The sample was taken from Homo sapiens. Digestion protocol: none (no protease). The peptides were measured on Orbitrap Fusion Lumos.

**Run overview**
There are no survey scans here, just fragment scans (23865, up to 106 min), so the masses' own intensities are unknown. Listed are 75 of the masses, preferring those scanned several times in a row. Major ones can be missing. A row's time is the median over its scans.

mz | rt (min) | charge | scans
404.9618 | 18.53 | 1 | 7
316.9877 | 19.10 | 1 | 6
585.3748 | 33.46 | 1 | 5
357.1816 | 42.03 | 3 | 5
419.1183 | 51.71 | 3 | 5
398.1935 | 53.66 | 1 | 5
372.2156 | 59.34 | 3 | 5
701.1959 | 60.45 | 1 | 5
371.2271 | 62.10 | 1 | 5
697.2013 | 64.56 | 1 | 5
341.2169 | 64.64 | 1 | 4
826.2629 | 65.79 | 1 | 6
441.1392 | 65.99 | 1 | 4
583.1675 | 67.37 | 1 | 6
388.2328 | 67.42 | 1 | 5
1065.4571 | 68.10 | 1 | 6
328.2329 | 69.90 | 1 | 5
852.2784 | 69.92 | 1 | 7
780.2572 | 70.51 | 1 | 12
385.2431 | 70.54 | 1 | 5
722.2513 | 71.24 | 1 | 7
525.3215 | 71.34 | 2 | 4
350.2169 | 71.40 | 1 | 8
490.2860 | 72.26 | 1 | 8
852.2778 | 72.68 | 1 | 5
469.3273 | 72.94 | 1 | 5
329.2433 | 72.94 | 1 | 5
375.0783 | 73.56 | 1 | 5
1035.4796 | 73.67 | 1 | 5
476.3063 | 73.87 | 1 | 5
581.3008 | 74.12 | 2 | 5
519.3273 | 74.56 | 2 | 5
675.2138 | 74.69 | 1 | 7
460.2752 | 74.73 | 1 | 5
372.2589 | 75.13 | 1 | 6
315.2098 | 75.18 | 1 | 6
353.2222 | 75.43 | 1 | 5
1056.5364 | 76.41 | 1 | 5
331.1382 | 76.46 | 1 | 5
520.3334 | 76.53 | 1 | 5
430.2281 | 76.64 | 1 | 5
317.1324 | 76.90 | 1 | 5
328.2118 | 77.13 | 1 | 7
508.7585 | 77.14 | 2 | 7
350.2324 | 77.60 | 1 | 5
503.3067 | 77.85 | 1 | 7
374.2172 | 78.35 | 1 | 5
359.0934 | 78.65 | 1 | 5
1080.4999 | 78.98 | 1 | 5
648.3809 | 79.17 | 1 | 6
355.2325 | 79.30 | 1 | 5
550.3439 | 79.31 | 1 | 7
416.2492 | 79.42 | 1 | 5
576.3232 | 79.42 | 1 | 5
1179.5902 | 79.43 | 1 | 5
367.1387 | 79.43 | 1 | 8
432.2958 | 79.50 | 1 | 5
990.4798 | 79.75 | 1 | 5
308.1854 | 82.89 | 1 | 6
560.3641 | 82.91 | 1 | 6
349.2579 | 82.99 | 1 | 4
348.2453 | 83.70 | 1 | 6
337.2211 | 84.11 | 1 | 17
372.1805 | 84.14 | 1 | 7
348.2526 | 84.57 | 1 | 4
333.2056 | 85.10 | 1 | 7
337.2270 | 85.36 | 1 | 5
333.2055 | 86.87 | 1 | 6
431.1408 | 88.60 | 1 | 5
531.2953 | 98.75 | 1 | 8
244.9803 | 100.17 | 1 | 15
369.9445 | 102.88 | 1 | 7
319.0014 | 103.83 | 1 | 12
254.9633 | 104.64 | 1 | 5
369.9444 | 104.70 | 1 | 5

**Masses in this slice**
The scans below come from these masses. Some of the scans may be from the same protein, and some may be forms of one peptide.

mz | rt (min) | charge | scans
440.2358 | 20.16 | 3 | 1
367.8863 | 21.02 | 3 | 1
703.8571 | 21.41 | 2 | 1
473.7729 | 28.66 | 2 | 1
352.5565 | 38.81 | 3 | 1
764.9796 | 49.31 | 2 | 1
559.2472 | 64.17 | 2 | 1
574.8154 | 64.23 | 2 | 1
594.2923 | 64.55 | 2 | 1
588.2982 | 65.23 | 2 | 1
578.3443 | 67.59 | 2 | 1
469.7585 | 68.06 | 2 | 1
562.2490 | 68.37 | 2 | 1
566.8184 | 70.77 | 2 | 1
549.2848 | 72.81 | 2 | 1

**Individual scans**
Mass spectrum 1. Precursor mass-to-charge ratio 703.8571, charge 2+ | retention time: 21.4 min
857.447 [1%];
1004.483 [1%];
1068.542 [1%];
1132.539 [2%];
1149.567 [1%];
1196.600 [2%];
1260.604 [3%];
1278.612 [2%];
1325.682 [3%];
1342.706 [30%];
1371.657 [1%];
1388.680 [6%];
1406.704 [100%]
Sequence: KQRDSEIM[Oxidation]QQK (0.90)
Protein: Small EDRK-rich factor 2 (SERF2, P84101)
Assigned peaks: 1278.612 is y10 | 857.447 is b7 | 1004.483 is b8 | 1132.539 is b9 | 1260.604 is b10 | 1068.542 is b9-64 | 1196.600 is b10-64 | 1406.704 is precursor

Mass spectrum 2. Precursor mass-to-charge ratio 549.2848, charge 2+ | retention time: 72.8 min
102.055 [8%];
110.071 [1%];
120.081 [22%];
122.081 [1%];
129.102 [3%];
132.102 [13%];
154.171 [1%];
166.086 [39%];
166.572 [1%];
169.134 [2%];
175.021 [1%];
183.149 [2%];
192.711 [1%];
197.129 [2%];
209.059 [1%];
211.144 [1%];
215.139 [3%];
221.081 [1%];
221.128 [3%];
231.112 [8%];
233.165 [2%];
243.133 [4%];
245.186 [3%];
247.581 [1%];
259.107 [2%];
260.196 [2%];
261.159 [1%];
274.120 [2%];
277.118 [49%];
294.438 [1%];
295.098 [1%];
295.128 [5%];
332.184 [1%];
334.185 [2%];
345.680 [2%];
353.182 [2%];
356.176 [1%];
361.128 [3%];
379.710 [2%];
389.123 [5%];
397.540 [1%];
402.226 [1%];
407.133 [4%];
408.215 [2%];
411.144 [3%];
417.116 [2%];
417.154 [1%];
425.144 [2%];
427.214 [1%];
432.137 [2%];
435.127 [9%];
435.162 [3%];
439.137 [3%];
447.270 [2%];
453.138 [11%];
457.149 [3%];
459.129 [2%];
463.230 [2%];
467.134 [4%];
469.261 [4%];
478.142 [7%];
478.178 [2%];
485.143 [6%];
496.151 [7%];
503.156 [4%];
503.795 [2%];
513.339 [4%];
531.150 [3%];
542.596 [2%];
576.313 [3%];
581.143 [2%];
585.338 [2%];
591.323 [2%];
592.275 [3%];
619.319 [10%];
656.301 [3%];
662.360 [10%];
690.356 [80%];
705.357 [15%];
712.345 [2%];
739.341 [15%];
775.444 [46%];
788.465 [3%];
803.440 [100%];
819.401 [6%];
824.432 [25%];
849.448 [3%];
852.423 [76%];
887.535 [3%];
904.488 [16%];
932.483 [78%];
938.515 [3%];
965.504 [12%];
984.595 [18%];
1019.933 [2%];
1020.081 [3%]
Sequence: TFRDVAIEF (0.85); or TFRDVALEF (0.10)
The sequence fits with Ile and with Leu.
Protein: Zinc finger protein 160 (ZNF160, Q9HCG1) (or a close relative)
Assigned peaks (best match): 166.086 is y1 | 295.128 is y2 | 408.215 is y3 | 849.448 is y7 | 619.319 is b5 | 690.356 is b6 | 345.680 is b6(2+) | 803.440 is b7 | 402.226 is b7(2+) | 932.483 is b8 | 277.118 is y2-18 | 231.112 is b2-18 | 221.128 is a2 | 591.323 is a5 | 662.360 is a6 | 775.444 is a7 | 904.488 is a8 | 215.139 is int. IE-28 | 243.133 is int. IE | 102.055 is immonium E | 120.081 is immonium F
Probable co-eluting peptide: IPVHEEFIL, 2+, precursor 548.81. Ions: 132.102 is y1 | 211.144 is b2 | 245.186 is y2 | 447.270 is b4 | 576.313 is b5 | 705.357 is b6 | 852.423 is b7 | 965.504 is b8

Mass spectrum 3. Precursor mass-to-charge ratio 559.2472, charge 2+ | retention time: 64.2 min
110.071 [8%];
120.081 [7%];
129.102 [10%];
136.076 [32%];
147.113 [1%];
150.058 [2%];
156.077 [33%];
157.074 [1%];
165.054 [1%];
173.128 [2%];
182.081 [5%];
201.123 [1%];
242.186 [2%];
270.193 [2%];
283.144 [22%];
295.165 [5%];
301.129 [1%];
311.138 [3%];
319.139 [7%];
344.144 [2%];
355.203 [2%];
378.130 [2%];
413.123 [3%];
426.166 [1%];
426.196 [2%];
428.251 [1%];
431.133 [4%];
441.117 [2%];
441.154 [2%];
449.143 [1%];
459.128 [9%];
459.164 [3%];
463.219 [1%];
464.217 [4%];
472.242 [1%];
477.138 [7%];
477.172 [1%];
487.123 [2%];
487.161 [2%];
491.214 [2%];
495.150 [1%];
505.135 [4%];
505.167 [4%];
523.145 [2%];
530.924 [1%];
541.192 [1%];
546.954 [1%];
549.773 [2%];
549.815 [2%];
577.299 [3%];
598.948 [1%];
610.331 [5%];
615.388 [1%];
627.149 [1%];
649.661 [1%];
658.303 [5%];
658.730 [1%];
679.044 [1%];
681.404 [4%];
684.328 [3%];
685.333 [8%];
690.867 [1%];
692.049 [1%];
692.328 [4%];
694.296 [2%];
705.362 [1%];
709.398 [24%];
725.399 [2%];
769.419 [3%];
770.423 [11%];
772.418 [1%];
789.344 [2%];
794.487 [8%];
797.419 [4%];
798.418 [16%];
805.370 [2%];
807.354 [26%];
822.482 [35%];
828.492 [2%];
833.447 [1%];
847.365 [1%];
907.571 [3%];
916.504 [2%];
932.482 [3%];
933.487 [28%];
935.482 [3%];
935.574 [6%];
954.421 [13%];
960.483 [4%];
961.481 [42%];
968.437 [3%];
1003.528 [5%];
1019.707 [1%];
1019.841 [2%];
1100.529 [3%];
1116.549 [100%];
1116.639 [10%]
Sequence: YFDDLKGEM (0.99)
Protein: Ribosome biogenesis protein BMS1 homolog (BMS1, Q14692)
Assigned peaks: 150.058 is y1 | 464.217 is y4 | 577.299 is y5 | 692.328 is y6 | 807.354 is y7 | 954.421 is y8 | 311.138 is b2 | 426.166 is b3 | 541.192 is b4 | 968.437 is b8 | 789.344 is y7-18 | 283.144 is a2 | 120.081 is immonium F | 136.076 is immonium Y

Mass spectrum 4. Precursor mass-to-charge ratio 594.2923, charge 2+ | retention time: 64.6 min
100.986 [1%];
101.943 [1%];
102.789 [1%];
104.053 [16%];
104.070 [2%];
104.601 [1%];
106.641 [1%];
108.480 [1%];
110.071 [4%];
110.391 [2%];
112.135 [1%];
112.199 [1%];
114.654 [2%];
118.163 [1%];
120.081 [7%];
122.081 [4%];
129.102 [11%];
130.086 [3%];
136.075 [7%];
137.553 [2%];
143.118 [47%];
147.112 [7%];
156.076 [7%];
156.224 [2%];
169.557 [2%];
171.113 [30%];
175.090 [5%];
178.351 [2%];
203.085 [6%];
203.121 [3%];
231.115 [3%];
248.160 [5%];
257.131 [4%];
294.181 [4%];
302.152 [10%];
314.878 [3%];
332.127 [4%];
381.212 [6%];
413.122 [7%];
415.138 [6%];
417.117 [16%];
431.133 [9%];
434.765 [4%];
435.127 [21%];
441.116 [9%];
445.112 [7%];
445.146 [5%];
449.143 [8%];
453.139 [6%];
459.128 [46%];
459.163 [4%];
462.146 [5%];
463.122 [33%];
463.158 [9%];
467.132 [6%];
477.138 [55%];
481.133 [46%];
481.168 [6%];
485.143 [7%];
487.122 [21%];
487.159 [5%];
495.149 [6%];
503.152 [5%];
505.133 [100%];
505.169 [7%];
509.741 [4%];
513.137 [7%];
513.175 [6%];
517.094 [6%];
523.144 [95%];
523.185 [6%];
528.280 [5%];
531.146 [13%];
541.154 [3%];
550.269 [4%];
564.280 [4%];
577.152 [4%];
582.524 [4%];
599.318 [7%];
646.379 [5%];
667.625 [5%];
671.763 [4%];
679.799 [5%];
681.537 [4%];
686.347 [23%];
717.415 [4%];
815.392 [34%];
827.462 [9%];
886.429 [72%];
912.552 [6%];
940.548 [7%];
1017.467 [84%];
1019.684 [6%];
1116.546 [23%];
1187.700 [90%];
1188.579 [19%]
Sequence: AVMAESAFSFK (0.99)
Protein: COP9 signalosome complex subunit 8 (COPS8, Q99627)
Assigned peaks: 147.112 is y1 | 294.181 is y2 | 381.212 is y3 | 528.280 is y4 | 599.318 is y5 | 686.347 is y6 | 815.392 is y7 | 886.429 is y8 | 1017.467 is y9 | 1116.546 is y10 | 171.113 is b2 | 302.152 is b3 | 129.102 is y1-18 | 130.086 is y1-17 | 143.118 is a2 | 332.127 is int. MAE | 104.053 is immonium M | 120.081 is immonium F

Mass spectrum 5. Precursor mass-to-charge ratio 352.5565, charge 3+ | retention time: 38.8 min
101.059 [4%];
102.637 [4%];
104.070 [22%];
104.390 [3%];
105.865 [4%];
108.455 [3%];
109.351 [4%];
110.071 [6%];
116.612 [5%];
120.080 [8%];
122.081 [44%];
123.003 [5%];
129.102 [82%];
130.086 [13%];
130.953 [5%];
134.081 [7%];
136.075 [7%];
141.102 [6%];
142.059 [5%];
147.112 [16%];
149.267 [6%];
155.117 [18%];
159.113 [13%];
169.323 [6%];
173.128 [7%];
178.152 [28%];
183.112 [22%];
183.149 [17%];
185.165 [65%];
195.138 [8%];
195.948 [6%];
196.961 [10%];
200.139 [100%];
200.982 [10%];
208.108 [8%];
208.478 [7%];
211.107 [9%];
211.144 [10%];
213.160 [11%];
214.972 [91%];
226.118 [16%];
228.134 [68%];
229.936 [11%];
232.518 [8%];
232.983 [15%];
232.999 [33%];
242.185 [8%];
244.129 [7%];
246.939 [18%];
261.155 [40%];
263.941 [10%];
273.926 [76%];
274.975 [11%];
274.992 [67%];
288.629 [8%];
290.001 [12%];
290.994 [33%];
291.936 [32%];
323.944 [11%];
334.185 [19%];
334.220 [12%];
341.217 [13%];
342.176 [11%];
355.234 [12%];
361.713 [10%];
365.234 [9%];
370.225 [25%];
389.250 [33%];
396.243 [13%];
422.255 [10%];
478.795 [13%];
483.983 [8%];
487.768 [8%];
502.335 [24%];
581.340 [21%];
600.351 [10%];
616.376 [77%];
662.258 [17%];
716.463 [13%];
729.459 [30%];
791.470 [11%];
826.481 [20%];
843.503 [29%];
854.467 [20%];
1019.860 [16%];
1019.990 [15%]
Sequence: VININLKNK (0.99)
Protein: Glutathione S-transferase omega-1 (GSTO1, P78417)
Assigned peaks: 147.112 is y1 | 261.155 is y2 | 389.250 is y3 | 502.335 is y4 | 616.376 is y5 | 729.459 is y6 | 365.234 is y6(2+) | 843.503 is y7 | 422.255 is y7(2+) | 478.795 is y8(2+) | 213.160 is b2 | 129.102 is y1-18 | 130.086 is y1-17 | 244.129 is y2-17 | 826.481 is y7-17 | 185.165 is a2 | 341.217 is int. INI | 342.176 is int. NIN

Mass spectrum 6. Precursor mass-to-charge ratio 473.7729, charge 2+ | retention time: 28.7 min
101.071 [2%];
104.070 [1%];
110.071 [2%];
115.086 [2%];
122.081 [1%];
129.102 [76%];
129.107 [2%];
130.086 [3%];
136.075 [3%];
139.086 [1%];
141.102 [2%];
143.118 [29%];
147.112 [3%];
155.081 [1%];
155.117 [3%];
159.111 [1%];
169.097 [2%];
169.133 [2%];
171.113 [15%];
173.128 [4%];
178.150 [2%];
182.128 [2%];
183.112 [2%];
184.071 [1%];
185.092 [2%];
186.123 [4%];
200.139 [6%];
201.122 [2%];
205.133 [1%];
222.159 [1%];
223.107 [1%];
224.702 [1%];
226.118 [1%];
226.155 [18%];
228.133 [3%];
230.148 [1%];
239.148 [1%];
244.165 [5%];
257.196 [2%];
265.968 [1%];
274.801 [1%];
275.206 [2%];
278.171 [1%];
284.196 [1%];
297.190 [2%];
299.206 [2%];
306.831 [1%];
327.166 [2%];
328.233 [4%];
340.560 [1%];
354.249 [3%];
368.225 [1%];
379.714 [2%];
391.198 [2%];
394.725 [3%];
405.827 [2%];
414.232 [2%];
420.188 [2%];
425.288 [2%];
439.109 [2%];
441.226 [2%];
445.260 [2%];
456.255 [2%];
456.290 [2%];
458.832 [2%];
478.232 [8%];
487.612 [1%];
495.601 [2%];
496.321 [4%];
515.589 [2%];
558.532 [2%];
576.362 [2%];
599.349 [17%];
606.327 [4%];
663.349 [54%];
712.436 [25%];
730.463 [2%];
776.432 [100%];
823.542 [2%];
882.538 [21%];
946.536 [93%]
Sequence: GILGKSM[Oxidation]PK (0.99)
Protein: 3'-5' RNA nuclease TATDN2 (TATDN2, Q93075)
Assigned peaks: 147.112 is y1 | 244.165 is y2 | 391.198 is y3 | 478.232 is y4 | 606.327 is y5 | 663.349 is y6 | 776.432 is y7 | 445.260 is y8(2+) | 171.113 is b2 | 284.196 is b3 | 129.102 is y1-18 | 130.086 is y1-17 | 414.232 is y4-64 | 599.349 is y6-64 | 712.436 is y7-64 | 379.714 is y7-18(2+) | 226.155 is b5-18(2+) | 143.118 is a2 | 946.536 is precursor | 186.123 is int. GK | 299.206 is int. LGK | 420.188 is int. GKSM[Oxidation]

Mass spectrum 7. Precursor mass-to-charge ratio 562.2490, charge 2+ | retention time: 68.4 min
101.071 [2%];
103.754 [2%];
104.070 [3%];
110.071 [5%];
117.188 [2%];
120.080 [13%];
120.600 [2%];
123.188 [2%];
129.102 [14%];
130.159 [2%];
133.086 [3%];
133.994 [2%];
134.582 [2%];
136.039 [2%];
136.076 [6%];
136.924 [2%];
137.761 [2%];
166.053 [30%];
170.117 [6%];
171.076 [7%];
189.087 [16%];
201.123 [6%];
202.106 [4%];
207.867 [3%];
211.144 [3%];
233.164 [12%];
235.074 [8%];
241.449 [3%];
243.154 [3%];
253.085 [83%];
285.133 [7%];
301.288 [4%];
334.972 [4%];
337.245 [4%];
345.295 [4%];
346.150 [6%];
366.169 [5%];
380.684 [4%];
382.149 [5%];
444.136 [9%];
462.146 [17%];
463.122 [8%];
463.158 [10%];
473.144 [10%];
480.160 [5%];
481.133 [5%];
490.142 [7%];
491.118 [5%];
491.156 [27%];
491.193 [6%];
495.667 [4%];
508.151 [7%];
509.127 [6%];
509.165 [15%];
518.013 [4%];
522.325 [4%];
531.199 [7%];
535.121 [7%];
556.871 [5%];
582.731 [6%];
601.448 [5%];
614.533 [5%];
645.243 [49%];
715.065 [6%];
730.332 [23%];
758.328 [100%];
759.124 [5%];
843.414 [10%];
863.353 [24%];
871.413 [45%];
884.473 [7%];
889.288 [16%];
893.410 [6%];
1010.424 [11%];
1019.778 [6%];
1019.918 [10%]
Sequence: HFDMNIISM[Oxidation] (0.99)
Protein: Zinc finger protein 160 (ZNF160, Q9HCG1)
Assigned peaks: 166.053 is y1 | 253.085 is y2 | 366.169 is y3 | 285.133 is b2 | 531.199 is b4 | 645.243 is b5 | 758.328 is b6 | 871.413 is b7 | 189.087 is y2-64 | 235.074 is y2-18 | 382.149 is b3-18 | 730.332 is a6 | 843.414 is a7 | 201.123 is int. IS | 110.071 is immonium H | 120.080 is immonium F

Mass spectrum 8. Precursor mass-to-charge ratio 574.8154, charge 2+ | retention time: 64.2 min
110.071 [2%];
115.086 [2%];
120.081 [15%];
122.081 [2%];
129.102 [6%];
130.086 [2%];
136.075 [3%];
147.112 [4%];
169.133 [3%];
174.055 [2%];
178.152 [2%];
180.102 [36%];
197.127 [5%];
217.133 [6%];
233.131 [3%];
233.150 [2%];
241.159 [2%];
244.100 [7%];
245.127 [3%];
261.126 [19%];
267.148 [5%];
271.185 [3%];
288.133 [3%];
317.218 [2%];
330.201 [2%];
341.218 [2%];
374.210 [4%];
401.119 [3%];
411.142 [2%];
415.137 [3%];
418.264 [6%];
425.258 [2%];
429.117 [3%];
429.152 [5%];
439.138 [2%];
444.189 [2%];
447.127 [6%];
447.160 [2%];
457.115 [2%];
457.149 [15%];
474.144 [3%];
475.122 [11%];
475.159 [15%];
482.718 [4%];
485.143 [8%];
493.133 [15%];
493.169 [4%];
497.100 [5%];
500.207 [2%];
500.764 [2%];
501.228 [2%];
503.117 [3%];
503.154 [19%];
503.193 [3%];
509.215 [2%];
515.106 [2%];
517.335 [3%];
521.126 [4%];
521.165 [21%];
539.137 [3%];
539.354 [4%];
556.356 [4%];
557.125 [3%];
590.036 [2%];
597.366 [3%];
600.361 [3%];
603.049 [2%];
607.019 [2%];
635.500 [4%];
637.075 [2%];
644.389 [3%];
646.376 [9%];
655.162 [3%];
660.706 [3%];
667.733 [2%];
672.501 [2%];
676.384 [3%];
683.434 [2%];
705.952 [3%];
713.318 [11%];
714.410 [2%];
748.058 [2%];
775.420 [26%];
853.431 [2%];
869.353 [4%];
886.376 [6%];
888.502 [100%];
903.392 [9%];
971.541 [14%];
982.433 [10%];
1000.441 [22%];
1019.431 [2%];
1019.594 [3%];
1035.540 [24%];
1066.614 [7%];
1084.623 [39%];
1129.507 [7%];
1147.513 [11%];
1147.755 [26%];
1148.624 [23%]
Sequence: LM[Oxidation]LEEVTGLK (0.99)
Protein: ATPase family gene 2 protein homolog A (AFG2A, Q8NB90)
Assigned peaks: 147.112 is y1 | 317.218 is y3 | 418.264 is y4 | 517.335 is y5 | 646.376 is y6 | 775.420 is y7 | 888.502 is y8 | 1035.540 is y9 | 261.126 is b2 | 374.210 is b3 | 129.102 is y1-18 | 130.086 is y1-17 | 971.541 is y9-64 | 197.127 is b2-64 | 233.131 is a2 | 1148.624 is precursor

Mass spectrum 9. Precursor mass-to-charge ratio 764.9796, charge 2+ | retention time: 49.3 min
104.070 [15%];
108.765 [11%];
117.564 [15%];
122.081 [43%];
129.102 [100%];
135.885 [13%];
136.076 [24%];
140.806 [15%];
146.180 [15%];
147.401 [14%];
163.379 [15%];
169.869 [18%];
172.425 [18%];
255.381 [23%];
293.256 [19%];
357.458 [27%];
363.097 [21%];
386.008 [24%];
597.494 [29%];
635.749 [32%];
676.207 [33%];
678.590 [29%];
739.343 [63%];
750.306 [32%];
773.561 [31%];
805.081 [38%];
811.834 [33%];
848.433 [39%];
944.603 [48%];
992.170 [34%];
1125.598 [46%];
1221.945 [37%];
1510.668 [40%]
Sequence: not identified

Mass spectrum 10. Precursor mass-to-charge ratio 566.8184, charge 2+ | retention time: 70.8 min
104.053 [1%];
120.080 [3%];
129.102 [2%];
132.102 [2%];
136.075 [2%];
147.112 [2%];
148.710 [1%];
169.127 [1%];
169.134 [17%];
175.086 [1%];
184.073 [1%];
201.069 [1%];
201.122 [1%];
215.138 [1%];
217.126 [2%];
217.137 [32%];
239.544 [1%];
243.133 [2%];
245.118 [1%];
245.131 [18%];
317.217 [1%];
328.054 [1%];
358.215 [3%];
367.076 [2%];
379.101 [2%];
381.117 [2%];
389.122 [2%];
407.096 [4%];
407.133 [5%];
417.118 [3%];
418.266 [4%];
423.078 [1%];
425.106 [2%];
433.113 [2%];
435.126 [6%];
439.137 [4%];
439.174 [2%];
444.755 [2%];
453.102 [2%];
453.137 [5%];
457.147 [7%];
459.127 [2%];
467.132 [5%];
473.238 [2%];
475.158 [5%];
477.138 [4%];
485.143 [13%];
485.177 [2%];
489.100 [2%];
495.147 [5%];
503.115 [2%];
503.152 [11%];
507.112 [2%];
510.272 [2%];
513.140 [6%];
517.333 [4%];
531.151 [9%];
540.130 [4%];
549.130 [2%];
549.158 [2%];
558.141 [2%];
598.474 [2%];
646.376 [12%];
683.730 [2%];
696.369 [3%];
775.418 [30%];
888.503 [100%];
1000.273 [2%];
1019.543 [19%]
Compared with scan 8, the neutral mass is about 15.99 Da lighter. Recurring here: scan 8's y1, y3, y4, y5, y6, y7 and y8. Shifted by that mass: scan 8's b2 to 245.131, b3 to 358.215, y9 to 1019.543.
Sequence: LMLEEVTGLK (0.99)
Protein: ATPase family gene 2 protein homolog A (AFG2A, Q8NB90)
Assigned peaks: 147.112 is y1 | 317.217 is y3 | 418.266 is y4 | 517.333 is y5 | 646.376 is y6 | 775.418 is y7 | 888.503 is y8 | 444.755 is y8(2+) | 1019.543 is y9 | 510.272 is y9(2+) | 245.131 is b2 | 358.215 is b3 | 129.102 is y1-18 | 217.137 is a2 | 201.122 is int. VT | 215.138 is int. LE-28 | 243.133 is int. LE | 104.053 is immonium M

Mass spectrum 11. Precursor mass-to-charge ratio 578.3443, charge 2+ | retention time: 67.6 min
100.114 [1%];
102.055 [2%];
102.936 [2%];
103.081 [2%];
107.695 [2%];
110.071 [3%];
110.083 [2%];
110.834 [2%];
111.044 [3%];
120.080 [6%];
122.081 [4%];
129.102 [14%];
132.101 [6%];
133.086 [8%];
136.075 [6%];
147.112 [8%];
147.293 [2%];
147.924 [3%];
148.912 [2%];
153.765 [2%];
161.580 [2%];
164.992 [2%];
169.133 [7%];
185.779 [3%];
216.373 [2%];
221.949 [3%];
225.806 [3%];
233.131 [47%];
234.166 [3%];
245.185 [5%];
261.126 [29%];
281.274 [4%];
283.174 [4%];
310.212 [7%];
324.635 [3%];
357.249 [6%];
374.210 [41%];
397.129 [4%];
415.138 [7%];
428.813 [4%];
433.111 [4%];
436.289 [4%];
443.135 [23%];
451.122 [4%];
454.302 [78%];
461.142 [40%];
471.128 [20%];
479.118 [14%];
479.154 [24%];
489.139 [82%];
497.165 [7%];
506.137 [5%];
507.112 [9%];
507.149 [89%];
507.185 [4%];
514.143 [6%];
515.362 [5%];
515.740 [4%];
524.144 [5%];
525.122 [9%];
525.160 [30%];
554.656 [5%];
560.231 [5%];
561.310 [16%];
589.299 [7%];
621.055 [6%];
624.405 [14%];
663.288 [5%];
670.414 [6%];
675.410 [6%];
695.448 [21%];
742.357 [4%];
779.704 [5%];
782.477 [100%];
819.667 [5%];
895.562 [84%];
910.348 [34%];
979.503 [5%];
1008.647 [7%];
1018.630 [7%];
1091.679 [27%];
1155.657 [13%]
Sequence: M[Oxidation]LISAGLPPLK (0.99)
Protein: ATP-dependent RNA helicase DHX15 (DHX15, O43143)
Assigned peaks: 147.112 is y1 | 357.249 is y3 | 454.302 is y4 | 624.405 is y6 | 695.448 is y7 | 782.477 is y8 | 895.562 is y9 | 1008.647 is y10 | 261.126 is b2 | 374.210 is b3 | 589.299 is b6 | 129.102 is y1-18 | 436.289 is y4-18 | 310.212 is b3-64 | 233.131 is a2 | 561.310 is a6

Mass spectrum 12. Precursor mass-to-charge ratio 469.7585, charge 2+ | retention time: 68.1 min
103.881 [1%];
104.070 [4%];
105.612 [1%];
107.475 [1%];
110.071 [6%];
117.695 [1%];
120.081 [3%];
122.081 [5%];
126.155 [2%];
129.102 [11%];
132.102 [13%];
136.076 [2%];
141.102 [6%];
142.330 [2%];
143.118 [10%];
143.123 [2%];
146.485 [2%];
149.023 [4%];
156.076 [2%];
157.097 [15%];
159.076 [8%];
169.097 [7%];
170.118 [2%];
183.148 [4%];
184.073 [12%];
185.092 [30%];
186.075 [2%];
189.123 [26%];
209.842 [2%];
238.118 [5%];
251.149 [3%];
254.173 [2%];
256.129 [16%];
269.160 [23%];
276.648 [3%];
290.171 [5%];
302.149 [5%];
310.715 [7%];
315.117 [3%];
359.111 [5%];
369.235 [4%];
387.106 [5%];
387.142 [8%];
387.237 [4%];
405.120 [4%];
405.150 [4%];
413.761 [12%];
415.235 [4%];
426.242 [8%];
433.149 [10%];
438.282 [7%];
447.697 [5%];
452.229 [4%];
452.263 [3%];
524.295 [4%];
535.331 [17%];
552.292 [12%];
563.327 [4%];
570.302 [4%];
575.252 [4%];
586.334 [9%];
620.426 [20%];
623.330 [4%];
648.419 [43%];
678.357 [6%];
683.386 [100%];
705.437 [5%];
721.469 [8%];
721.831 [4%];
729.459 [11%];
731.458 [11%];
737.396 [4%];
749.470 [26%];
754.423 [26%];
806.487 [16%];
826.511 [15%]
Sequence: SPAPGFIHL (0.99)
Protein: RIMS-binding protein 3A (RIMBP3, Q9UFD9) (or a close relative)
Assigned peaks: 132.102 is y1 | 269.160 is y2 | 586.334 is y5 | 683.386 is y6 | 754.423 is y7 | 426.242 is y8(2+) | 185.092 is b2 | 256.129 is b3 | 251.149 is y2-18 | 238.118 is b3-18 | 157.097 is a2 | 302.149 is int. PGF | 415.235 is int. PGFI | 552.292 is int. PGFIH | 110.071 is immonium H | 120.081 is immonium F
Probable co-eluting peptide: APRLPITGL, 2+, precursor 469.29. Ions: 169.097 is b2 | 189.123 is y2 | 290.171 is y3 | 438.282 is b4 | 535.331 is b5 | 648.419 is b6 | 749.470 is b7 | 806.487 is b8

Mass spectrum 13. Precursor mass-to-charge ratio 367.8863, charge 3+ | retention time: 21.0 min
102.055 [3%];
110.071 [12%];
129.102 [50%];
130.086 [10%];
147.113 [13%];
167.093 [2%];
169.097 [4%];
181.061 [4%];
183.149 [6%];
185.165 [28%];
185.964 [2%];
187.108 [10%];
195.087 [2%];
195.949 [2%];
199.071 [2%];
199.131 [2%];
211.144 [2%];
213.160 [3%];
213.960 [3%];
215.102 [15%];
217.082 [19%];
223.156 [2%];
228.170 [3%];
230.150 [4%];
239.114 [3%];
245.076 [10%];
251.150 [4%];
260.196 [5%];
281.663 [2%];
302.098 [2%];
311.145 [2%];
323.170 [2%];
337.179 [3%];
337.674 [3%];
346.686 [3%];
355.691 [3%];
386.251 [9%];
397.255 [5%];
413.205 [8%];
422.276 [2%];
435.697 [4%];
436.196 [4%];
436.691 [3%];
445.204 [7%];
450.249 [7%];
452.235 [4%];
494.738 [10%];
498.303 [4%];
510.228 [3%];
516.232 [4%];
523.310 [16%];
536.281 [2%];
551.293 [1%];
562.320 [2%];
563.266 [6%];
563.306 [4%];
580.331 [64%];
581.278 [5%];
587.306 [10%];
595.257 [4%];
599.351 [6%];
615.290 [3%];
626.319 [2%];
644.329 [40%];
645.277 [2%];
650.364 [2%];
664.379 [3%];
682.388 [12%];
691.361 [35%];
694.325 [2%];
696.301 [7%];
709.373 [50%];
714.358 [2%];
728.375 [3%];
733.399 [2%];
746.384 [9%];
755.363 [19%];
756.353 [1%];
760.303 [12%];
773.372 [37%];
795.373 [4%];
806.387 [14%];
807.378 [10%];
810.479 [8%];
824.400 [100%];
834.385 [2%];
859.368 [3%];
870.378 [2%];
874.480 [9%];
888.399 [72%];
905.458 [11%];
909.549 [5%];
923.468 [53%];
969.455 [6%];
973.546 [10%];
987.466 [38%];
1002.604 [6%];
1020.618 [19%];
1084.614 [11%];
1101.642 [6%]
Sequence: KVKM[Oxidation]TTHLK (0.90)
Protein: Small ubiquitin-related modifier 1 (SUMO1, P63165)
Assigned peaks: 147.113 is y1 | 260.196 is y2 | 397.255 is y3 | 199.131 is y3(2+) | 498.303 is y4 | 599.351 is y5 | 746.384 is y6 | 874.480 is y7 | 973.546 is y8 | 228.170 is b2 | 129.102 is y1-18 | 130.086 is y1-17 | 682.388 is y6-64 | 728.375 is y6-18 | 810.479 is y7-64 | 909.549 is y8-64 | 211.144 is b2-17 | 1101.642 is precursor | 110.071 is immonium H
Probable co-eluting peptide: IVDEGHRM[Oxidation]K, 3+, precursor 367.52. Ions: 213.160 is b2 | 450.249 is y3 | 587.306 is y4 | 644.329 is y5 | 773.372 is y6 | 888.399 is y7 | 987.466 is y8

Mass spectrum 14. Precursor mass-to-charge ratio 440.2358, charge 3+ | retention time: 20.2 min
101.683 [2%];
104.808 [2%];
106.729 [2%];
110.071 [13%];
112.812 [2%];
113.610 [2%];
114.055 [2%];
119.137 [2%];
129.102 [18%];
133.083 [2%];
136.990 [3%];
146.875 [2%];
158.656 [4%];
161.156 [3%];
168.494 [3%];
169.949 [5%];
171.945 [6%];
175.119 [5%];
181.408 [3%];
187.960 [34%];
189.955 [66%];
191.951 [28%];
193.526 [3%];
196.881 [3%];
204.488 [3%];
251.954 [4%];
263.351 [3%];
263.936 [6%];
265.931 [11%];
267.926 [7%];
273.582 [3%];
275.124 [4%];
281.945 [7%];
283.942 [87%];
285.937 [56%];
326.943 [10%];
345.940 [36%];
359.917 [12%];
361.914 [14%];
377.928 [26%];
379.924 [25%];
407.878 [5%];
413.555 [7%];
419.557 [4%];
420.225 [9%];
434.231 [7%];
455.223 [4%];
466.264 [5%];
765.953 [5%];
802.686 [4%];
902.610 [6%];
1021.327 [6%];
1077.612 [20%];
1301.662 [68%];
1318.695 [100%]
Sequence: no peptide assigned

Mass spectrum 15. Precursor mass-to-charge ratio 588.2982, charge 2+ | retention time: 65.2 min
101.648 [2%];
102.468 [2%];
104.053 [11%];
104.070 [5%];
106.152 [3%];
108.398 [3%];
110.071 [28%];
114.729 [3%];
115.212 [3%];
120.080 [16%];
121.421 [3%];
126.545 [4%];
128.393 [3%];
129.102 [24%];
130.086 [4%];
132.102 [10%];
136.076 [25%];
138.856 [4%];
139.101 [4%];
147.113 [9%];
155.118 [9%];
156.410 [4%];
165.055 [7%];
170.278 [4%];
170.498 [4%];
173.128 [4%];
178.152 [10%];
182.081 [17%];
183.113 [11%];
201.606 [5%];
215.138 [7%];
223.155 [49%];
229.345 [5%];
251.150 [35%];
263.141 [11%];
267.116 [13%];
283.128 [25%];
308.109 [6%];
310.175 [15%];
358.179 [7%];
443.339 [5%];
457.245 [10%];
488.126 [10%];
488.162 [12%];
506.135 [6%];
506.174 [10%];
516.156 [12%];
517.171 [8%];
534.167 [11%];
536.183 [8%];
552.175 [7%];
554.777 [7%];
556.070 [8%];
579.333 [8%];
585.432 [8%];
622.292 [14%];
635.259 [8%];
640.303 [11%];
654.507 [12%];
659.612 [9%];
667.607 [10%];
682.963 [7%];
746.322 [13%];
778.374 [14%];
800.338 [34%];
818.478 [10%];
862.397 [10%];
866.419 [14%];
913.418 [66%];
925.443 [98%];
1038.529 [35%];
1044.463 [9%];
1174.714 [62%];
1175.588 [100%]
Sequence: HIFSSFFYK (0.99)
Protein: Sentrin-specific protease 6 (SENP6, Q9GZR1) (or a close relative)
Assigned peaks: 147.113 is y1 | 310.175 is y2 | 457.245 is y3 | 778.374 is y6 | 925.443 is y7 | 1038.529 is y8 | 251.150 is b2 | 866.419 is b7 | 129.102 is y1-18 | 130.086 is y1-17 | 223.155 is a2 | 1175.588 is precursor | 110.071 is immonium H | 120.080 is immonium F | 136.076 is immonium Y

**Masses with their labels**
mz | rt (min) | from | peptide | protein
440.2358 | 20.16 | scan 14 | unknown | -
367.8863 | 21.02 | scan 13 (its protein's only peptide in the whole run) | KVKM[Oxidation]TTHLK | SUMO1 (rests on one peptide)
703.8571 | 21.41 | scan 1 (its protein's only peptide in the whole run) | KQRDSEIM[Oxidation]QQK | SERF2 (rests on one peptide)
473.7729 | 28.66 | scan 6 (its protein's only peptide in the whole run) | GILGKSM[Oxidation]PK | TATDN2 (rests on one peptide)
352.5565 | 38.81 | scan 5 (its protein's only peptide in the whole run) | VININLKNK | GSTO1 (rests on one peptide)
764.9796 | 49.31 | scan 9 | unknown | -
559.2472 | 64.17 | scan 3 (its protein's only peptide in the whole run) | YFDDLKGEM | BMS1 (rests on one peptide)
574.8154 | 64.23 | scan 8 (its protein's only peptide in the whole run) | LM[Oxidation]LEEVTGLK | AFG2A (rests on one peptide)
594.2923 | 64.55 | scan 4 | AVMAESAFSFK | COPS8
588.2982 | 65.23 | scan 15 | HIFSSFFYK | SENP6 (or a close relative)
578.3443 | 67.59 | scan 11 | M[Oxidation]LISAGLPPLK | DHX15
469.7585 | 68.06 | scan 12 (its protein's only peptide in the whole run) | SPAPGFIHL | RIMBP3 (or a close relative) (rests on one peptide)
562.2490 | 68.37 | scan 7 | HFDMNIISM[Oxidation] | ZNF160
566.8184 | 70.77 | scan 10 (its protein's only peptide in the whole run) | LMLEEVTGLK | AFG2A (rests on one peptide)
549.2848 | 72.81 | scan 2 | TFRDVAIEF | ZNF160 (or a close relative)

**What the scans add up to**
- Scans 2 and 7: 2 peptides of Zinc finger protein 160 (ZNF160, Q9HCG1). These scans cover residues 9-17 and 51-59 of its 818 residues. 1 of the peptides could also come from a close relative.